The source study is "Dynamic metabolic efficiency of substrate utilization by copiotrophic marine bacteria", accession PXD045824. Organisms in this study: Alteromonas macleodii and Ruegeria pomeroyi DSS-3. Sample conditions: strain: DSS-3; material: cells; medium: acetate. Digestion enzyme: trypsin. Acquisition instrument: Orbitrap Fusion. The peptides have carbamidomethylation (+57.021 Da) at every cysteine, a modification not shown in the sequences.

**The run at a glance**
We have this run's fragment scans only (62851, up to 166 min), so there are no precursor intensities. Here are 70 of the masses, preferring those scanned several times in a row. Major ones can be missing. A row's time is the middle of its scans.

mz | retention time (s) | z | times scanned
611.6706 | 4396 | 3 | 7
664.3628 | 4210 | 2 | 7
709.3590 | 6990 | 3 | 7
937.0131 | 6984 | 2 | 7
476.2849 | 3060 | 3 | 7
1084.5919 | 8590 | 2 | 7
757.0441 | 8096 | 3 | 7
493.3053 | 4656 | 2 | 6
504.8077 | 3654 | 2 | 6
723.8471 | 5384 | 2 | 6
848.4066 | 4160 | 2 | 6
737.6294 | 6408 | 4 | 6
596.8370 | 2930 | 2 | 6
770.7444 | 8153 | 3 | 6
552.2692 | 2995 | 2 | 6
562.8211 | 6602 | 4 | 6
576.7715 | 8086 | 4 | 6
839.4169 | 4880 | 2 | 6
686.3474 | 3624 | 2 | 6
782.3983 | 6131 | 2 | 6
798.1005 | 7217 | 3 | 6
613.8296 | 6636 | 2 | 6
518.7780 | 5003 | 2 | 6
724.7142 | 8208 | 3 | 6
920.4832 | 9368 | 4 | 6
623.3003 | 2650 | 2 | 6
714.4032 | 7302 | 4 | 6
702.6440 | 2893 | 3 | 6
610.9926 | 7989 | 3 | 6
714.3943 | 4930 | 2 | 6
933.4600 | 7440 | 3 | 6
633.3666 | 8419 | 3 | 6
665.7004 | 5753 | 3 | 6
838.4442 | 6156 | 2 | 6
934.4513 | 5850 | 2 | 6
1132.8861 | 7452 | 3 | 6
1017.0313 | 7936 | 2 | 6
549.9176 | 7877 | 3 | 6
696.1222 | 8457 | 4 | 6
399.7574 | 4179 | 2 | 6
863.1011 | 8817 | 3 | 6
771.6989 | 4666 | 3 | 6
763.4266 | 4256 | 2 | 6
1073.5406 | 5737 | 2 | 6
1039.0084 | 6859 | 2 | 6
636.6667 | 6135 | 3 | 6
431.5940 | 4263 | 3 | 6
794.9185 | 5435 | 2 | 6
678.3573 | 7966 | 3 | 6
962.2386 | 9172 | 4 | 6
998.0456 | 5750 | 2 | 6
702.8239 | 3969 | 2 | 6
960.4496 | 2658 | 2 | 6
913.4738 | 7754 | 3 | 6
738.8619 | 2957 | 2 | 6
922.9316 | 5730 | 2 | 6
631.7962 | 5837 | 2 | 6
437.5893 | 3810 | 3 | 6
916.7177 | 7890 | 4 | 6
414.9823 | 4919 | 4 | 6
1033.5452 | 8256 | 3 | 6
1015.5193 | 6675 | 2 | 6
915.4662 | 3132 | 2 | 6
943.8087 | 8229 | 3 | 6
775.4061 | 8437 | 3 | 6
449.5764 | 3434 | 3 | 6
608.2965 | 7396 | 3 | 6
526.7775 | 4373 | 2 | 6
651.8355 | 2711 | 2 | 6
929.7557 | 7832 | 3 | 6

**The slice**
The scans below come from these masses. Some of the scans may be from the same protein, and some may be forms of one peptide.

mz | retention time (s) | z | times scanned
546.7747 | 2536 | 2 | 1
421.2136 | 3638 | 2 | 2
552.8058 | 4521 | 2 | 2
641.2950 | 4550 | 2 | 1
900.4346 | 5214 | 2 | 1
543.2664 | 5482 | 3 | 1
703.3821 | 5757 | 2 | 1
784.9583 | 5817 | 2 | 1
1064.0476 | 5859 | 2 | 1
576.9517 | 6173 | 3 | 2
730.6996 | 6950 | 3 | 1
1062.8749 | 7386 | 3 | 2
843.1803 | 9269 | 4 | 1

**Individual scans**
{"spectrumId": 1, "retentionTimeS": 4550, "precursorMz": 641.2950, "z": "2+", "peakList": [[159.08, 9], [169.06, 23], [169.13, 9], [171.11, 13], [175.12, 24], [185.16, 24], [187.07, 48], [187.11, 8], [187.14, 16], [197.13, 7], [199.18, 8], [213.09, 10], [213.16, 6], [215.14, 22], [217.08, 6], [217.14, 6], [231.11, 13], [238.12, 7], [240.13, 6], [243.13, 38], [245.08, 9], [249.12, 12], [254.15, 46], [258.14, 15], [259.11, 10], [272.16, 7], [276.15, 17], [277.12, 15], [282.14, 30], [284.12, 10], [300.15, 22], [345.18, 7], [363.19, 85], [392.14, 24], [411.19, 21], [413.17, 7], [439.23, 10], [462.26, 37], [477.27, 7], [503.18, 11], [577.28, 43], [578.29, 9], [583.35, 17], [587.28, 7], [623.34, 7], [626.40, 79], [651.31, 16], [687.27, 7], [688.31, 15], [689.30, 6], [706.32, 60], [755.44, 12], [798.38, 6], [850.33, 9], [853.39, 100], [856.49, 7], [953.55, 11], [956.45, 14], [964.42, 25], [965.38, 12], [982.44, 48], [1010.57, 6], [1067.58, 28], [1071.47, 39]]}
Fragment matches: y_2 (276.15), y_3 (363.19), y_4 (462.26), y_5 (577.28), y_6 (706.32), y_7 (853.39), y_8 (982.44), b_2 (187.07), b_3 (300.15), y_2-H2O (258.14), y_3-H2O (345.18), y_6-H2O (688.31), y_6-NH3 (689.30), y_8-H2O (964.42), b_2-H2O (169.06), b_3-H2O (282.14), b_4-H2O (411.19), a_2 (159.08), a_3 (272.16), int. GL (171.11), int. VS (187.11), int. LE-CO (215.14), int. SE (217.08), int. LE (243.13), int. ED (245.08), int. EF-CO (249.12), int. EF-H2O (259.11), int. EF (277.12), int. FED (392.14)
Possible peptides: {"EGLEFEDVSEK": "99%"}

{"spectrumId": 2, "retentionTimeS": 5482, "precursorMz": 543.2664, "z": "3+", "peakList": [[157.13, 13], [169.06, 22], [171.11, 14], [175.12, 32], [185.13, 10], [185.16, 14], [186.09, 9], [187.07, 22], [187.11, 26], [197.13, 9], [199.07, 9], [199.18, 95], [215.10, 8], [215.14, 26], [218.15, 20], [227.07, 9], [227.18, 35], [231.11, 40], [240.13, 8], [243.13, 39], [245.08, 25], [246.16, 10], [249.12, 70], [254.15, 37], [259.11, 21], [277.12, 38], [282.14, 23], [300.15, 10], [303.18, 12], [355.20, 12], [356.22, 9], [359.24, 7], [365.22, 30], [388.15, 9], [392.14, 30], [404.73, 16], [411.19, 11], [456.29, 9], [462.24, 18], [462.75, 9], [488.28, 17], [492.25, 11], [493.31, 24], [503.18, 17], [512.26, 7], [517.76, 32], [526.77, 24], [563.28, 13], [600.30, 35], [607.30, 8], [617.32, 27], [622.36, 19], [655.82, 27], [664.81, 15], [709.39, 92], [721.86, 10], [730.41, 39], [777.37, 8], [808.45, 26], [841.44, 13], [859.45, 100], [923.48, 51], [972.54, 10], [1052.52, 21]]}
Relative to scan 1, the neutral mass is about 346.20 Da heavier. Shared peaks include scan 1's b_2 and b_3. Moved by the same mass: scan 1's y_2 to 622.36 (y_5 here), y_3 to 709.39 (y_6 here), y_4 to 808.45 (y_7 here), y_5 to 923.48 (y_8 here), y_6 to 1052.52 (y_9 here).
Fragment matches: y_2 (218.15), y_3 (365.22), y_4 (493.31), y_5 (622.36), y_6 (709.39), y_6(2+) (355.20), y_7 (808.45), y_7(2+) (404.73), y_8 (923.48), y_8(2+) (462.24), y_9 (1052.52), y_9(2+) (526.77), y_10(2+) (600.30), b_2 (187.07), b_3 (300.15), y_9-H2O(2+) (517.76), y_11-H2O(2+) (655.82), b_2-H2O (169.06), b_3-H2O (282.14), b_4-H2O (411.19), int. FED (392.14), int. SEKF (492.25)
Possible peptides: {"EGLEFEDVSEKFAK": "99%"}

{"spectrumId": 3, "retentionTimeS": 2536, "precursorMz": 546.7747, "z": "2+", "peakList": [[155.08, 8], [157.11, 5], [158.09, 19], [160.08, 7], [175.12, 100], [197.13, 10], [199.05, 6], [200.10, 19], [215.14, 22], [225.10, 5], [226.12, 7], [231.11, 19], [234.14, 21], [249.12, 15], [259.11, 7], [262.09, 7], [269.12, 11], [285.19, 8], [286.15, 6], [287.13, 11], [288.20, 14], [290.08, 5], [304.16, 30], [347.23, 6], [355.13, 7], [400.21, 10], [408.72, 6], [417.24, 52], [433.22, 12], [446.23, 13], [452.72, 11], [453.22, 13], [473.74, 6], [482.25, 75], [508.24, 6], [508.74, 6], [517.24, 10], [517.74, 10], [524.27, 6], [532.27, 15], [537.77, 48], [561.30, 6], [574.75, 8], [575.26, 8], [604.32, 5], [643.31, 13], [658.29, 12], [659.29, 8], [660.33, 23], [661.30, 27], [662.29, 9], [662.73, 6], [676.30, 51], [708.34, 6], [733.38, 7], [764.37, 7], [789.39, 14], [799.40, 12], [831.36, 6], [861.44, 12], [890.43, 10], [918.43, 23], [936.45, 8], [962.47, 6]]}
Fragment matches: y_1 (175.12), y_2 (304.16), y_3 (417.24), y_4 (532.27), y_5 (660.33), y_6(2+) (408.72), y_7(2+) (482.25), b_3 (433.22), b_5 (676.30), b_6 (789.39), b_7 (918.43), y_1-H2O (157.11), y_1-NH3 (158.09), y_2-H2O (286.15), y_2-NH3 (287.13), y_5-NH3 (643.31), y_6-NH3 (799.40), y_7-NH3(2+) (473.74), b_2-H2O (259.11), b_5-H2O (658.29), a_2 (249.12), a_7 (890.43), precursor-H2O(2+) (537.77)
Possible peptides: {"EFRQDIER": "99%"}

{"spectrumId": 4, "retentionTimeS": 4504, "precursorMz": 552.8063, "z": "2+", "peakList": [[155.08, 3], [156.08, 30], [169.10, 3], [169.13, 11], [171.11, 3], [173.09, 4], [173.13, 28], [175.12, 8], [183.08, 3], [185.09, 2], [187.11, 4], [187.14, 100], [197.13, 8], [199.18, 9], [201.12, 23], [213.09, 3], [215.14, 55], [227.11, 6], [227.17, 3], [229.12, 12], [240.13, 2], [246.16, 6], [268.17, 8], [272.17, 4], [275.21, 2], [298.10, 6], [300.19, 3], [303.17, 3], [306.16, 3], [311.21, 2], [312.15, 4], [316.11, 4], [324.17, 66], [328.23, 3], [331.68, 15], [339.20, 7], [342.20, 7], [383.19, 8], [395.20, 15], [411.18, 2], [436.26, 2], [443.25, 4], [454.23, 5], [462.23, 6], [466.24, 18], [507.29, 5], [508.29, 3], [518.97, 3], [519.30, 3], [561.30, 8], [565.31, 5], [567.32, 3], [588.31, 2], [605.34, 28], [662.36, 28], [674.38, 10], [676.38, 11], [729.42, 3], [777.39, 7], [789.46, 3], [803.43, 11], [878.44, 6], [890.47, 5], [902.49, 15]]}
Fragment matches: y_1 (156.08), y_2 (227.11), y_3 (324.17), y_4 (395.20), y_5 (466.24), y_6 (565.31), y_7 (662.36), y_7(2+) (331.68), y_8 (777.39), y_9 (890.47), b_2 (215.14), b_3 (328.23), b_4 (443.25), y_3-H2O (306.16), b_2-H2O (197.13), a_2 (187.14), int. AP (169.10), int. VA (171.11), int. DP-CO (185.09), int. LL-CO (199.18), int. DP (213.09), int. LL (227.17), int. LD (229.12), int. AAP (240.13), int. PVA (268.17), int. DPV (312.15), int. PVAA (339.20), int. LLD (342.20), int. DPVA (383.19), int. PVAAPA (507.29)
Possible peptides: {"TLLDPVAAPAH": "99%"}
Likely also present: TVVELVSEAR, charge 2, m/z 551.81; its peaks: y_1 (175.12), b_2 (201.12), y_2 (246.16), b_3 (300.19), y_4 (462.23), y_5 (561.30), y_6 (674.38), y_7 (803.43), y_8 (902.49)

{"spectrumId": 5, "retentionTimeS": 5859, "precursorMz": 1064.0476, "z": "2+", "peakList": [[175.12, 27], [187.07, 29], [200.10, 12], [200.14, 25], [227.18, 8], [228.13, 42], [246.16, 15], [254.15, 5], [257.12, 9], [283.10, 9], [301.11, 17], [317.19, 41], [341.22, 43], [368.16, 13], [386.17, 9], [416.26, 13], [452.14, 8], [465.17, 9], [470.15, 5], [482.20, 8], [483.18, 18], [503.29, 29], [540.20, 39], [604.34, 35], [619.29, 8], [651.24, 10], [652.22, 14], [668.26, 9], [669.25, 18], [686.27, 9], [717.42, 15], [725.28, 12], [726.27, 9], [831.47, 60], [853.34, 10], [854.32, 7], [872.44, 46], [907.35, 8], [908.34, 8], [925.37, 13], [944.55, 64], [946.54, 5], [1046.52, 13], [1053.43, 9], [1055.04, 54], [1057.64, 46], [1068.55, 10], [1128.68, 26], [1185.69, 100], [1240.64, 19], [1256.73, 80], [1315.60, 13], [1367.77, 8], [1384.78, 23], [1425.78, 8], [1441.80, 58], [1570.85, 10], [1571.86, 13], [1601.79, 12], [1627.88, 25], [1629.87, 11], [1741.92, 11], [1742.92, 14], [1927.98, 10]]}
Fragment matches: y_1 (175.12), y_2 (246.16), y_3 (317.19), y_4 (416.26), y_5 (503.29), y_6 (604.34), y_7 (717.42), y_8 (831.47), y_9 (944.55), y_10 (1057.64), y_11 (1128.68), y_12 (1185.69), y_13 (1256.73), y_14 (1384.78), y_15 (1441.80), y_16 (1570.85), y_17 (1627.88), y_18 (1741.92), y_20 (1927.98), b_2 (200.10), b_3 (257.12), b_4 (386.17), b_7 (686.27), y_14-NH3 (1367.77), b_4-H2O (368.16), b_5-H2O (482.20), b_5-NH3 (483.18), b_6-NH3 (540.20), b_7-H2O (668.26), b_7-NH3 (669.25), b_8-H2O (725.28), b_8-NH3 (726.27), b_9-H2O (853.34), b_10-NH3 (925.37), b_12-NH3 (1053.43), precursor-H2O(2+) (1055.04), int. GE (187.07), int. II (227.18), int. GEN-H2O (283.10), int. GEN (301.11), y_16+i (1571.86), y_18+i (1742.92)
Possible peptides: {"QAGENGEGQAGAIINLTSVAAR": "90%"}
Likely also present: NIIIASGSEPASLPGVEVDEK, charge 2, m/z 1063.05; its peaks: b_2 (228.13), b_3 (341.22), y_5 (619.29), y_8 (872.44), y_12 (1240.64)

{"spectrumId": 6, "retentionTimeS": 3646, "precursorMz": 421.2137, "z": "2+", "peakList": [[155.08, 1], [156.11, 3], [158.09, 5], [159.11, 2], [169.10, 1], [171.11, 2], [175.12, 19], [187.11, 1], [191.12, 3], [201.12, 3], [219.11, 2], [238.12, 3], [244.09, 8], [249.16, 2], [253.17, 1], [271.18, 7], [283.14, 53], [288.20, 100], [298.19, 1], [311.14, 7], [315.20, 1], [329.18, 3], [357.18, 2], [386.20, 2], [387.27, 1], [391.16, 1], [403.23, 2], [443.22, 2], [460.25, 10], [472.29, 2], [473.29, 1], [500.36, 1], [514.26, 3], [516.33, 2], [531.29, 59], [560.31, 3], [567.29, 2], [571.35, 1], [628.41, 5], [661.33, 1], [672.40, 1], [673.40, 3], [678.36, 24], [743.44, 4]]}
Fragment matches: y_1 (175.12), y_2 (288.20), y_3 (403.23), y_4 (460.25), y_5 (531.29), y_6 (678.36), b_2 (311.14), y_1-NH3 (158.09), y_2-NH3 (271.18), y_3-NH3 (386.20), y_4-NH3 (443.22), y_5-NH3 (514.26), y_6-NH3 (661.33), a_2 (283.14), int. FA-CO (191.12), int. FA (219.11), int. AGD (244.09), int. AGDL (357.18), int. FAGD (391.16)
Possible peptides: {"YFAGDLR": "99%"}

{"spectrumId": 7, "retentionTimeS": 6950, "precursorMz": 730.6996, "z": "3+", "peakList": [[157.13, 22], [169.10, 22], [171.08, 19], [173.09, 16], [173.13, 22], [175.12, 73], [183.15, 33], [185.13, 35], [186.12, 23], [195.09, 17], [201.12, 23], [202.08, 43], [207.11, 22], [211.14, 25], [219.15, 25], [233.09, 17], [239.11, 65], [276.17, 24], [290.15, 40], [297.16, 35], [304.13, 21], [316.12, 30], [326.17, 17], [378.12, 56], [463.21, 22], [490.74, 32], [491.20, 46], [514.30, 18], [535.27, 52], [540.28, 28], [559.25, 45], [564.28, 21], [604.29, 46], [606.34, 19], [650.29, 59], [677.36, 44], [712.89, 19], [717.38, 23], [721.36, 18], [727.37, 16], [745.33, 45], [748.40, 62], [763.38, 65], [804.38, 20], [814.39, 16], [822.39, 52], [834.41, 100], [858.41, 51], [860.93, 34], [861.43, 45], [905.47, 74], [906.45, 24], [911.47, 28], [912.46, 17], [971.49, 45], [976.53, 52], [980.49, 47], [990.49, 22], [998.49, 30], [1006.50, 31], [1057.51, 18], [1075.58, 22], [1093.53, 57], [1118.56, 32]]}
Fragment matches: y_1 (175.12), y_2 (276.17), y_4 (535.27), y_5 (650.29), y_6 (763.38), y_7 (834.41), y_9 (1006.50), y_10 (1093.53), b_2 (239.11), b_5 (564.28), b_6 (677.36), b_7 (748.40), b_8 (911.47), b_9 (998.49), b_9-H2O (980.49), b_9-H2O(2+) (490.74), b_10-H2O(2+) (540.28), int. PDL (326.17)
Possible peptides: {"THPDLLAYSVSTAALDQMTR": "99%"}

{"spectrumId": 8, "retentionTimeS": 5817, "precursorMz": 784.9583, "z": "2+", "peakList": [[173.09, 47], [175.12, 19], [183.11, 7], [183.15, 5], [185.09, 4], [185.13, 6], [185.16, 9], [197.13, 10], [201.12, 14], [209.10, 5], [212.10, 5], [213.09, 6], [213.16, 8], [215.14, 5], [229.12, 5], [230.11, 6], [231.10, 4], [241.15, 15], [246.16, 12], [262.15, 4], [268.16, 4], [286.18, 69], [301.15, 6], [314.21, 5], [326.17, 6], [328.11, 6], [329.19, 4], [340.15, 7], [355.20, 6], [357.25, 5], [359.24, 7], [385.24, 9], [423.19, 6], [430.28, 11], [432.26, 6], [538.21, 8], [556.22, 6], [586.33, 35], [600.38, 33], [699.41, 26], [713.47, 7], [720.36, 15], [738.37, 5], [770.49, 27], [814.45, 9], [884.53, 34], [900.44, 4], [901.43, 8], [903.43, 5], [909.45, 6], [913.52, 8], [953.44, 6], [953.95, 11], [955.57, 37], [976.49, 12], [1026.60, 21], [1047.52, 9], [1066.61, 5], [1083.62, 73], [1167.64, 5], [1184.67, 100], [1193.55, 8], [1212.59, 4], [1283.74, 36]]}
Fragment matches: y_1 (175.12), y_2 (246.16), y_3 (359.24), y_4 (430.28), y_6 (600.38), y_7 (713.47), y_8 (770.49), y_9 (884.53), y_10 (955.57), y_11 (1026.60), y_12 (1083.62), y_13 (1184.67), y_14 (1283.74), b_2 (173.09), b_3 (286.18), b_4 (385.24), y_13-NH3 (1167.64), b_3-H2O (268.16), a_4 (357.25), int. VT-H2O (183.11), int. AI (185.13), int. IV-CO (185.16), int. VT (201.12), int. TGA-H2O (212.10), int. IV (213.16), int. TGA (230.11), int. TGAA (301.15), int. IVT (314.21)
Possible peptides: {"TAIVTGAANGIGLAIAR": "99%"}
Likely also present: AHLETVSPDDGALAGFADPNLSR, charge 3, m/z 785.05; its peaks: b_2 (209.10), y_2 (262.15), y_5 (586.33), b_7 (738.37), y_9 (976.49), y_10 (1047.52), b_12 (1193.55)

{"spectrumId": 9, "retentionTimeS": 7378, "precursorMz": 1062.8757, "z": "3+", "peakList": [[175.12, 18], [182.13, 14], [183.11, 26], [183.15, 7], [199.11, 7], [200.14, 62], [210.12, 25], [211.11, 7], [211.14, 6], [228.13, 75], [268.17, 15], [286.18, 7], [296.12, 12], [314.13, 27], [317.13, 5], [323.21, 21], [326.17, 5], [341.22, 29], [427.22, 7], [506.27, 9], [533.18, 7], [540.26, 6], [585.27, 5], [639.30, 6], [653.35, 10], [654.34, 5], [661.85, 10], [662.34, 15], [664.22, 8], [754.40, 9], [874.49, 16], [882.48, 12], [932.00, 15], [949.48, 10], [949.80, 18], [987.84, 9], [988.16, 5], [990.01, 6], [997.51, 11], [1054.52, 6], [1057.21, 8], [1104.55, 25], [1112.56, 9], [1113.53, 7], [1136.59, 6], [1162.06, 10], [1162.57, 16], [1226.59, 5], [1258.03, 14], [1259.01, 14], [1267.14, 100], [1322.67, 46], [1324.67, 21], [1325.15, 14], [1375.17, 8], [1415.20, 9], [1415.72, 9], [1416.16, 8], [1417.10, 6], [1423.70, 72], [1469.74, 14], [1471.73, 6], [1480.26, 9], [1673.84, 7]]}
Fragment matches: y_1 (175.12), y_4 (506.27), y_5 (653.35), y_15(2+) (874.49), y_16(2+) (932.00), y_19(2+) (1104.55), y_20(2+) (1162.06), y_22(2+) (1267.14), y_23(2+) (1324.67), y_24(2+) (1375.17), y_25(2+) (1423.70), y_26(2+) (1480.26), b_2 (228.13), b_3 (341.22), b_6 (654.34), y_25-NH3(2+) (1415.20), y_26-NH3(2+) (1471.73), b_2-H2O (210.12), b_2-NH3 (211.11), b_3-H2O (323.21), a_2 (200.14), precursor-NH3(3+) (1057.21), int. IP-CO (183.15), int. PT (199.11), int. IP (211.14), int. PTD-H2O (296.12), int. PTD (314.13), int. DPL (326.17), int. IPTD (427.22), int. PTDPLD (639.30), y_20(2+)+i (1162.57)
Possible peptides: {"QVIPTDPLDTEDDSVRVALNQNLFPAYR": "90%"}

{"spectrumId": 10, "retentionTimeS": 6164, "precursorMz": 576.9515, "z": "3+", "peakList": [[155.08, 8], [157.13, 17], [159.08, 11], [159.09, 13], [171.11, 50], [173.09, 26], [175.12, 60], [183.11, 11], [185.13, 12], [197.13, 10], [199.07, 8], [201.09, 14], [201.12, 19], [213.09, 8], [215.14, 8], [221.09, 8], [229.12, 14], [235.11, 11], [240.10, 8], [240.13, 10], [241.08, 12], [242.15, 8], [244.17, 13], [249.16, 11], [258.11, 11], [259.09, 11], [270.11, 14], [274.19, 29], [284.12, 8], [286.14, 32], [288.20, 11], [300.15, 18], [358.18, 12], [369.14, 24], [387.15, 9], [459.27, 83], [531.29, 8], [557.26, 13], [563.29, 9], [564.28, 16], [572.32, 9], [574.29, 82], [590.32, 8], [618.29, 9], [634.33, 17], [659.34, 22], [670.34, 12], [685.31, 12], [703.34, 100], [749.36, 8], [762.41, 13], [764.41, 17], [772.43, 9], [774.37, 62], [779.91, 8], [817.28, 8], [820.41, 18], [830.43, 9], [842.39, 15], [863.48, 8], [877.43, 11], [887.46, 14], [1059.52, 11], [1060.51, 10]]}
Fragment matches: y_1 (175.12), y_2 (288.20), y_4 (459.27), y_5 (574.29), y_6 (703.34), y_7 (774.37), y_8 (887.46), b_2 (171.11), b_3 (300.15), b_6 (670.34), b_8 (842.39), int. LA-CO (157.13), int. AE-CO (173.09), int. LA (185.13), int. AE (201.09), int. DL-CO (201.12), int. DL (229.12), int. EQ-H2O (240.10), int. EE-H2O (241.08), int. QL (242.15), int. EQ (258.11), int. EE (259.09), int. LGD (286.14), int. EEQ-H2O (369.14), int. EEQ (387.15)
Possible peptides: {"GLEEQLGDLAEDGNIR": "99%"}

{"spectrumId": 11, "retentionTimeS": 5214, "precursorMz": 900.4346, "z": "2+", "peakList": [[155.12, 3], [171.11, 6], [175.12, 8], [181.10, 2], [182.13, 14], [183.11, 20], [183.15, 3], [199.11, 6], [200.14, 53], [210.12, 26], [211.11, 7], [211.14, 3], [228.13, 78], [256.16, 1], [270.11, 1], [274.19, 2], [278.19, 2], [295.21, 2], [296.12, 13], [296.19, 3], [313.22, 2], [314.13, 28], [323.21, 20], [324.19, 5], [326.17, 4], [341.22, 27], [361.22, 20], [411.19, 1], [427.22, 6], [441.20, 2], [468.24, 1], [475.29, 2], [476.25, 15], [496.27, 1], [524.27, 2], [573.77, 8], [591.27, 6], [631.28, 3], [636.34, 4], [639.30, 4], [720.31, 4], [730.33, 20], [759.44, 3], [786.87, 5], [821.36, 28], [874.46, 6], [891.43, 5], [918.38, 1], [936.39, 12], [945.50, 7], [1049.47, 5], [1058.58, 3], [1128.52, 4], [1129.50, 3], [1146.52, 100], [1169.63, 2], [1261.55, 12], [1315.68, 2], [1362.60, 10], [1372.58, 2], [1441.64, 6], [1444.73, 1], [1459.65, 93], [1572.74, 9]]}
Against scan 9, the neutral mass is about 1386.75 Da lighter. Shared peaks include that scan's b_2, b_3 and y_1. Shifted by that mass, divided by the ion's charge: scan 9's y_22(2+) to 573.77 (y_10(2+) here), y_23(2+) to 631.28 (y_11(2+) here), y_25(2+) to 730.33 (y_13(2+) here), y_26(2+) to 786.87 (y_14(2+) here).
Fragment matches: y_1 (175.12), y_2 (274.19), y_3 (361.22), y_4 (476.25), y_5 (591.27), y_6 (720.31), y_7 (821.36), y_8 (936.39), y_9 (1049.47), y_10 (1146.52), y_10(2+) (573.77), y_11 (1261.55), y_11(2+) (631.28), y_12 (1362.60), y_13 (1459.65), y_13(2+) (730.33), y_14 (1572.74), y_14(2+) (786.87), b_2 (228.13), b_3 (341.22), y_8-H2O (918.38), y_10-H2O (1128.52), y_10-NH3 (1129.50), y_13-H2O (1441.64), b_2-H2O (210.12), b_2-NH3 (211.11), b_3-H2O (323.21), b_6-H2O (636.34), a_2 (200.14), a_3 (313.22), precursor-H2O(2+) (891.43), int. PT-CO (171.11), int. PT-H2O (181.10), int. IP-CO (183.15), int. PT (199.11), int. IP (211.14), int. PTD-H2O (296.12), int. PTD (314.13), int. DPL (326.17), int. PTDP (411.19), int. IPTD (427.22), int. DPLD (441.20), int. PTDPL (524.27), int. PTDPLD (639.30)
Possible peptides: {"QVIPTDPLDTEDDSVR": "99%"}

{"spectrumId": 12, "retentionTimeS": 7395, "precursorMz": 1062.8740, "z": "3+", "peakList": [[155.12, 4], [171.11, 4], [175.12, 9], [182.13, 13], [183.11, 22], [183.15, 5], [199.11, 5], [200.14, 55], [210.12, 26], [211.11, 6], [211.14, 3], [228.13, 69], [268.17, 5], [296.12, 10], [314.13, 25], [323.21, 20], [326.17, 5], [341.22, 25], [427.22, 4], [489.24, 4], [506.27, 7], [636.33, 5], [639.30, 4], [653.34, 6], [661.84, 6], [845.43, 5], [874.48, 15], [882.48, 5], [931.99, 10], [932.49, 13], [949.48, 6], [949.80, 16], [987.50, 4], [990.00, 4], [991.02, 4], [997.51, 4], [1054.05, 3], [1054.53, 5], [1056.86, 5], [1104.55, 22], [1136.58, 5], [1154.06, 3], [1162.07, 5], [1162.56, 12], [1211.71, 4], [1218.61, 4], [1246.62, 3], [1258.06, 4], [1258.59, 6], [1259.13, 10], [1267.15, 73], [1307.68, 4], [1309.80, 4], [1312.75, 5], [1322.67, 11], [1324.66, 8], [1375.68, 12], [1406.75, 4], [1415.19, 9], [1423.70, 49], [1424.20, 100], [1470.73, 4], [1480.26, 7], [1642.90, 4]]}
The same precursor as scan 9 and at about the same time. The peaks in common include scan 9's y_15(2+), y_16(2+), y_19(2+), y_20(2+), y_22(2+), y_23(2+), y_25(2+) and y_26(2+).
Fragment matches: y_1 (175.12), y_4 (506.27), y_5 (653.34), y_15(2+) (874.48), y_16(2+) (931.99), y_19(2+) (1104.55), y_20(2+) (1162.07), y_21(2+) (1218.61), y_22(2+) (1267.15), y_23(2+) (1324.66), y_25(2+) (1423.70), y_26(2+) (1480.26), b_2 (228.13), b_3 (341.22), b_21(2+) (1154.06), y_4-NH3 (489.24), y_25-NH3(2+) (1415.19), b_2-H2O (210.12), b_2-NH3 (211.11), b_3-H2O (323.21), b_6-H2O (636.33), b_23-NH3(2+) (1259.13), a_2 (200.14), precursor-H2O(3+) (1056.86), int. VA (171.11), int. IP-CO (183.15), int. PT (199.11), int. IP (211.14), int. PTD-H2O (296.12), int. PTD (314.13), int. DPL (326.17), int. IPTD (427.22), int. PTDPLD (639.30), y_16(2+)+i (932.49), y_20(2+)+i (1162.56), y_25(2+)+i (1424.20)
Possible peptides: {"QVIPTDPLDTEDDSVRVALNQNLFPAYR": "99%"}

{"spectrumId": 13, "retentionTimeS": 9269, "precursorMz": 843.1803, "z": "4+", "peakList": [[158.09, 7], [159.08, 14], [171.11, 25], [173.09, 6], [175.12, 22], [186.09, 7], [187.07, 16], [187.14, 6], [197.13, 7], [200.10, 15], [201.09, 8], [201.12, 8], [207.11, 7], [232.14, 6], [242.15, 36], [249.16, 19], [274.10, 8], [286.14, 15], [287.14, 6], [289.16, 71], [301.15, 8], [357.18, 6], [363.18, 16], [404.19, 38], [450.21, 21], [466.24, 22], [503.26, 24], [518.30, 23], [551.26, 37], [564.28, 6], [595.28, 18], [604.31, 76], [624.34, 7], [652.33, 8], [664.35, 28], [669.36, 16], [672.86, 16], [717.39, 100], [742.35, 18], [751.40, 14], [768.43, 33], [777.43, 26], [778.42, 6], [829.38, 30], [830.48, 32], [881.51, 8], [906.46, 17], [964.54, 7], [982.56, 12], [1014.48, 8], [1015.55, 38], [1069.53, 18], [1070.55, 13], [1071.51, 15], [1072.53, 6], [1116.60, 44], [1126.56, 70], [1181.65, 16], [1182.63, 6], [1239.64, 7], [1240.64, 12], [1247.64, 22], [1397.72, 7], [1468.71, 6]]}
Fragment matches: y_1 (175.12), y_2 (232.14), y_3 (289.16), y_4 (404.19), y_5 (503.26), y_6 (604.31), y_7 (717.39), y_8 (830.48), y_10 (1015.55), y_11 (1116.60), y_12 (1247.64), b_2 (171.11), b_3 (242.15), b_7 (669.36), b_8 (768.43), b_9 (881.51), b_10 (982.56), b_12 (1181.65), y_1-NH3 (158.09), b_7-NH3 (652.33), b_8-NH3 (751.40), b_10-H2O (964.54), int. AS (159.08), int. TA (173.09), int. AN (186.09), int. DA (187.07), int. AQ (200.10), int. TV (201.12), int. ASD (274.10), int. TGQ (287.14), int. TAQ (301.15), int. NEL (357.18)
Possible peptides: {"VAAANELVLTAQYLASDASSFMTGQILTVDGGR": "99%"}
Likely also present: LQTVDDLAEAAGTIGYEILTSMGR, charge 3, m/z 842.09; its peaks: y_3 (363.18), y_4 (450.21), y_5 (551.26), y_6 (664.35), y_7 (777.43), y_9 (1069.53), y_10 (1126.56), y_11 (1239.64)

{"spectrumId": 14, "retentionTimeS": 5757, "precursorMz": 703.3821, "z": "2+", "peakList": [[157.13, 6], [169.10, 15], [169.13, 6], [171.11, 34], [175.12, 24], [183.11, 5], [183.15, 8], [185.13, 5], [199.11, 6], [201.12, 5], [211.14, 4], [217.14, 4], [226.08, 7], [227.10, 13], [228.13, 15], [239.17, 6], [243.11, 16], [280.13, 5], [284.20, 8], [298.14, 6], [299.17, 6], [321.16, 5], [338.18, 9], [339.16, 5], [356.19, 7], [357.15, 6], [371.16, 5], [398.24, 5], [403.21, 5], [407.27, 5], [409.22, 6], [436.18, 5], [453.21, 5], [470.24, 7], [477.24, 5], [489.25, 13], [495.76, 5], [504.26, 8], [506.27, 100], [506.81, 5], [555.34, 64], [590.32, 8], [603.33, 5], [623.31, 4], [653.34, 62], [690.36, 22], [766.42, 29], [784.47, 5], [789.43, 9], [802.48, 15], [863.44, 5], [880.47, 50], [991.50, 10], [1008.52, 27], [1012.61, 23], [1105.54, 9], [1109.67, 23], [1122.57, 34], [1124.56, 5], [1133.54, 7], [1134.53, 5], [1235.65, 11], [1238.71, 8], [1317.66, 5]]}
Compared with scan 12, this peptide measures about 1780.85 Da lighter. Shared peaks include that scan's y_1, y_4 and y_5.
Fragment matches: y_1 (175.12), y_2 (338.18), y_3 (409.22), y_4 (506.27), y_5 (653.34), y_6 (766.42), y_7 (880.47), y_8 (1008.52), y_9 (1122.57), y_10 (1235.65), b_2 (171.11), b_3 (284.20), b_4 (398.24), y_2-NH3 (321.16), y_4-NH3 (489.25), y_7-NH3 (863.44), y_8-NH3 (991.50), y_9-NH3 (1105.54), b_6-NH3 (623.31), int. AL-CO (157.13), int. PA (169.10), int. AL (185.13), int. LN (228.13), int. NQ (243.11), int. ALN (299.17), int. LNQ (356.19), int. NQN (357.15), int. LNQN (470.24)
Possible peptides: {"VALNQNLFPAYR": "99%"}
Likely also present: TAPGTDAAANLDGYVSVTPMR, charge 3, m/z 703.01; its peaks: y_3 (403.21), y_4 (504.26), y_5 (603.33), y_6 (690.36), y_7 (789.43)

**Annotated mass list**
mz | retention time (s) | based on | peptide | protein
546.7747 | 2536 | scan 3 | EFRQDIER | 7-alpha-hydroxysteroid dehydrogenase, putative (Q5LMA9)
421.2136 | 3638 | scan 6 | YFAGDLR | 7-alpha-hydroxysteroid dehydrogenase, putative (Q5LMA9)
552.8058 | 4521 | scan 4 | TLLDPVAAPAH | 7-alpha-hydroxysteroid dehydrogenase, putative (Q5LMA9)
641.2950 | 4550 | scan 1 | EGLEFEDVSEK | Uncharacterized protein (Q5LU73)
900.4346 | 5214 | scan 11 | QVIPTDPLDTEDDSVR | 7-alpha-hydroxysteroid dehydrogenase, putative (Q5LMA9)
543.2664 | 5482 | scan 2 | EGLEFEDVSEKFAK | Uncharacterized protein (Q5LU73)
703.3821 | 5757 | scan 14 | VALNQNLFPAYR | 7-alpha-hydroxysteroid dehydrogenase, putative (Q5LMA9)
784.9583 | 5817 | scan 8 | TAIVTGAANGIGLAIAR | 7-alpha-hydroxysteroid dehydrogenase, putative (Q5LMA9)
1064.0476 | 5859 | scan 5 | QAGENGEGQAGAIINLTSVAAR | 7-alpha-hydroxysteroid dehydrogenase, putative (Q5LMA9)
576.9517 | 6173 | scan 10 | GLEEQLGDLAEDGNIR | 7-alpha-hydroxysteroid dehydrogenase, putative (Q5LMA9)
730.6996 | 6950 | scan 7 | THPDLLAYSVSTAALDQMTR | 7-alpha-hydroxysteroid dehydrogenase, putative (Q5LMA9)
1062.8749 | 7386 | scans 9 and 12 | QVIPTDPLDTEDDSVRVALNQNLFPAYR | 7-alpha-hydroxysteroid dehydrogenase, putative (Q5LMA9)
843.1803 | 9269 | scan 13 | VAAANELVLTAQYLASDASSFMTGQILTVDGGR | 7-alpha-hydroxysteroid dehydrogenase, putative (Q5LMA9)

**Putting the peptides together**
- Scans 1 and 2: 2 peptides of Uncharacterized protein (SPO1185, Q5LU73). These scans cover residues 242-255 of its 266 residues.
- Scans 3, 4, 5, 6, 7, 8, 9, 10, 11, 12, 13 and 14: 11 peptides of 7-alpha-hydroxysteroid dehydrogenase, putative (SPO3654, Q5LMA9). These scans cover residues 9-25, 43-65, 93-120, 132-153, 155-174, 209-216 and 223-266 of its 266 residues.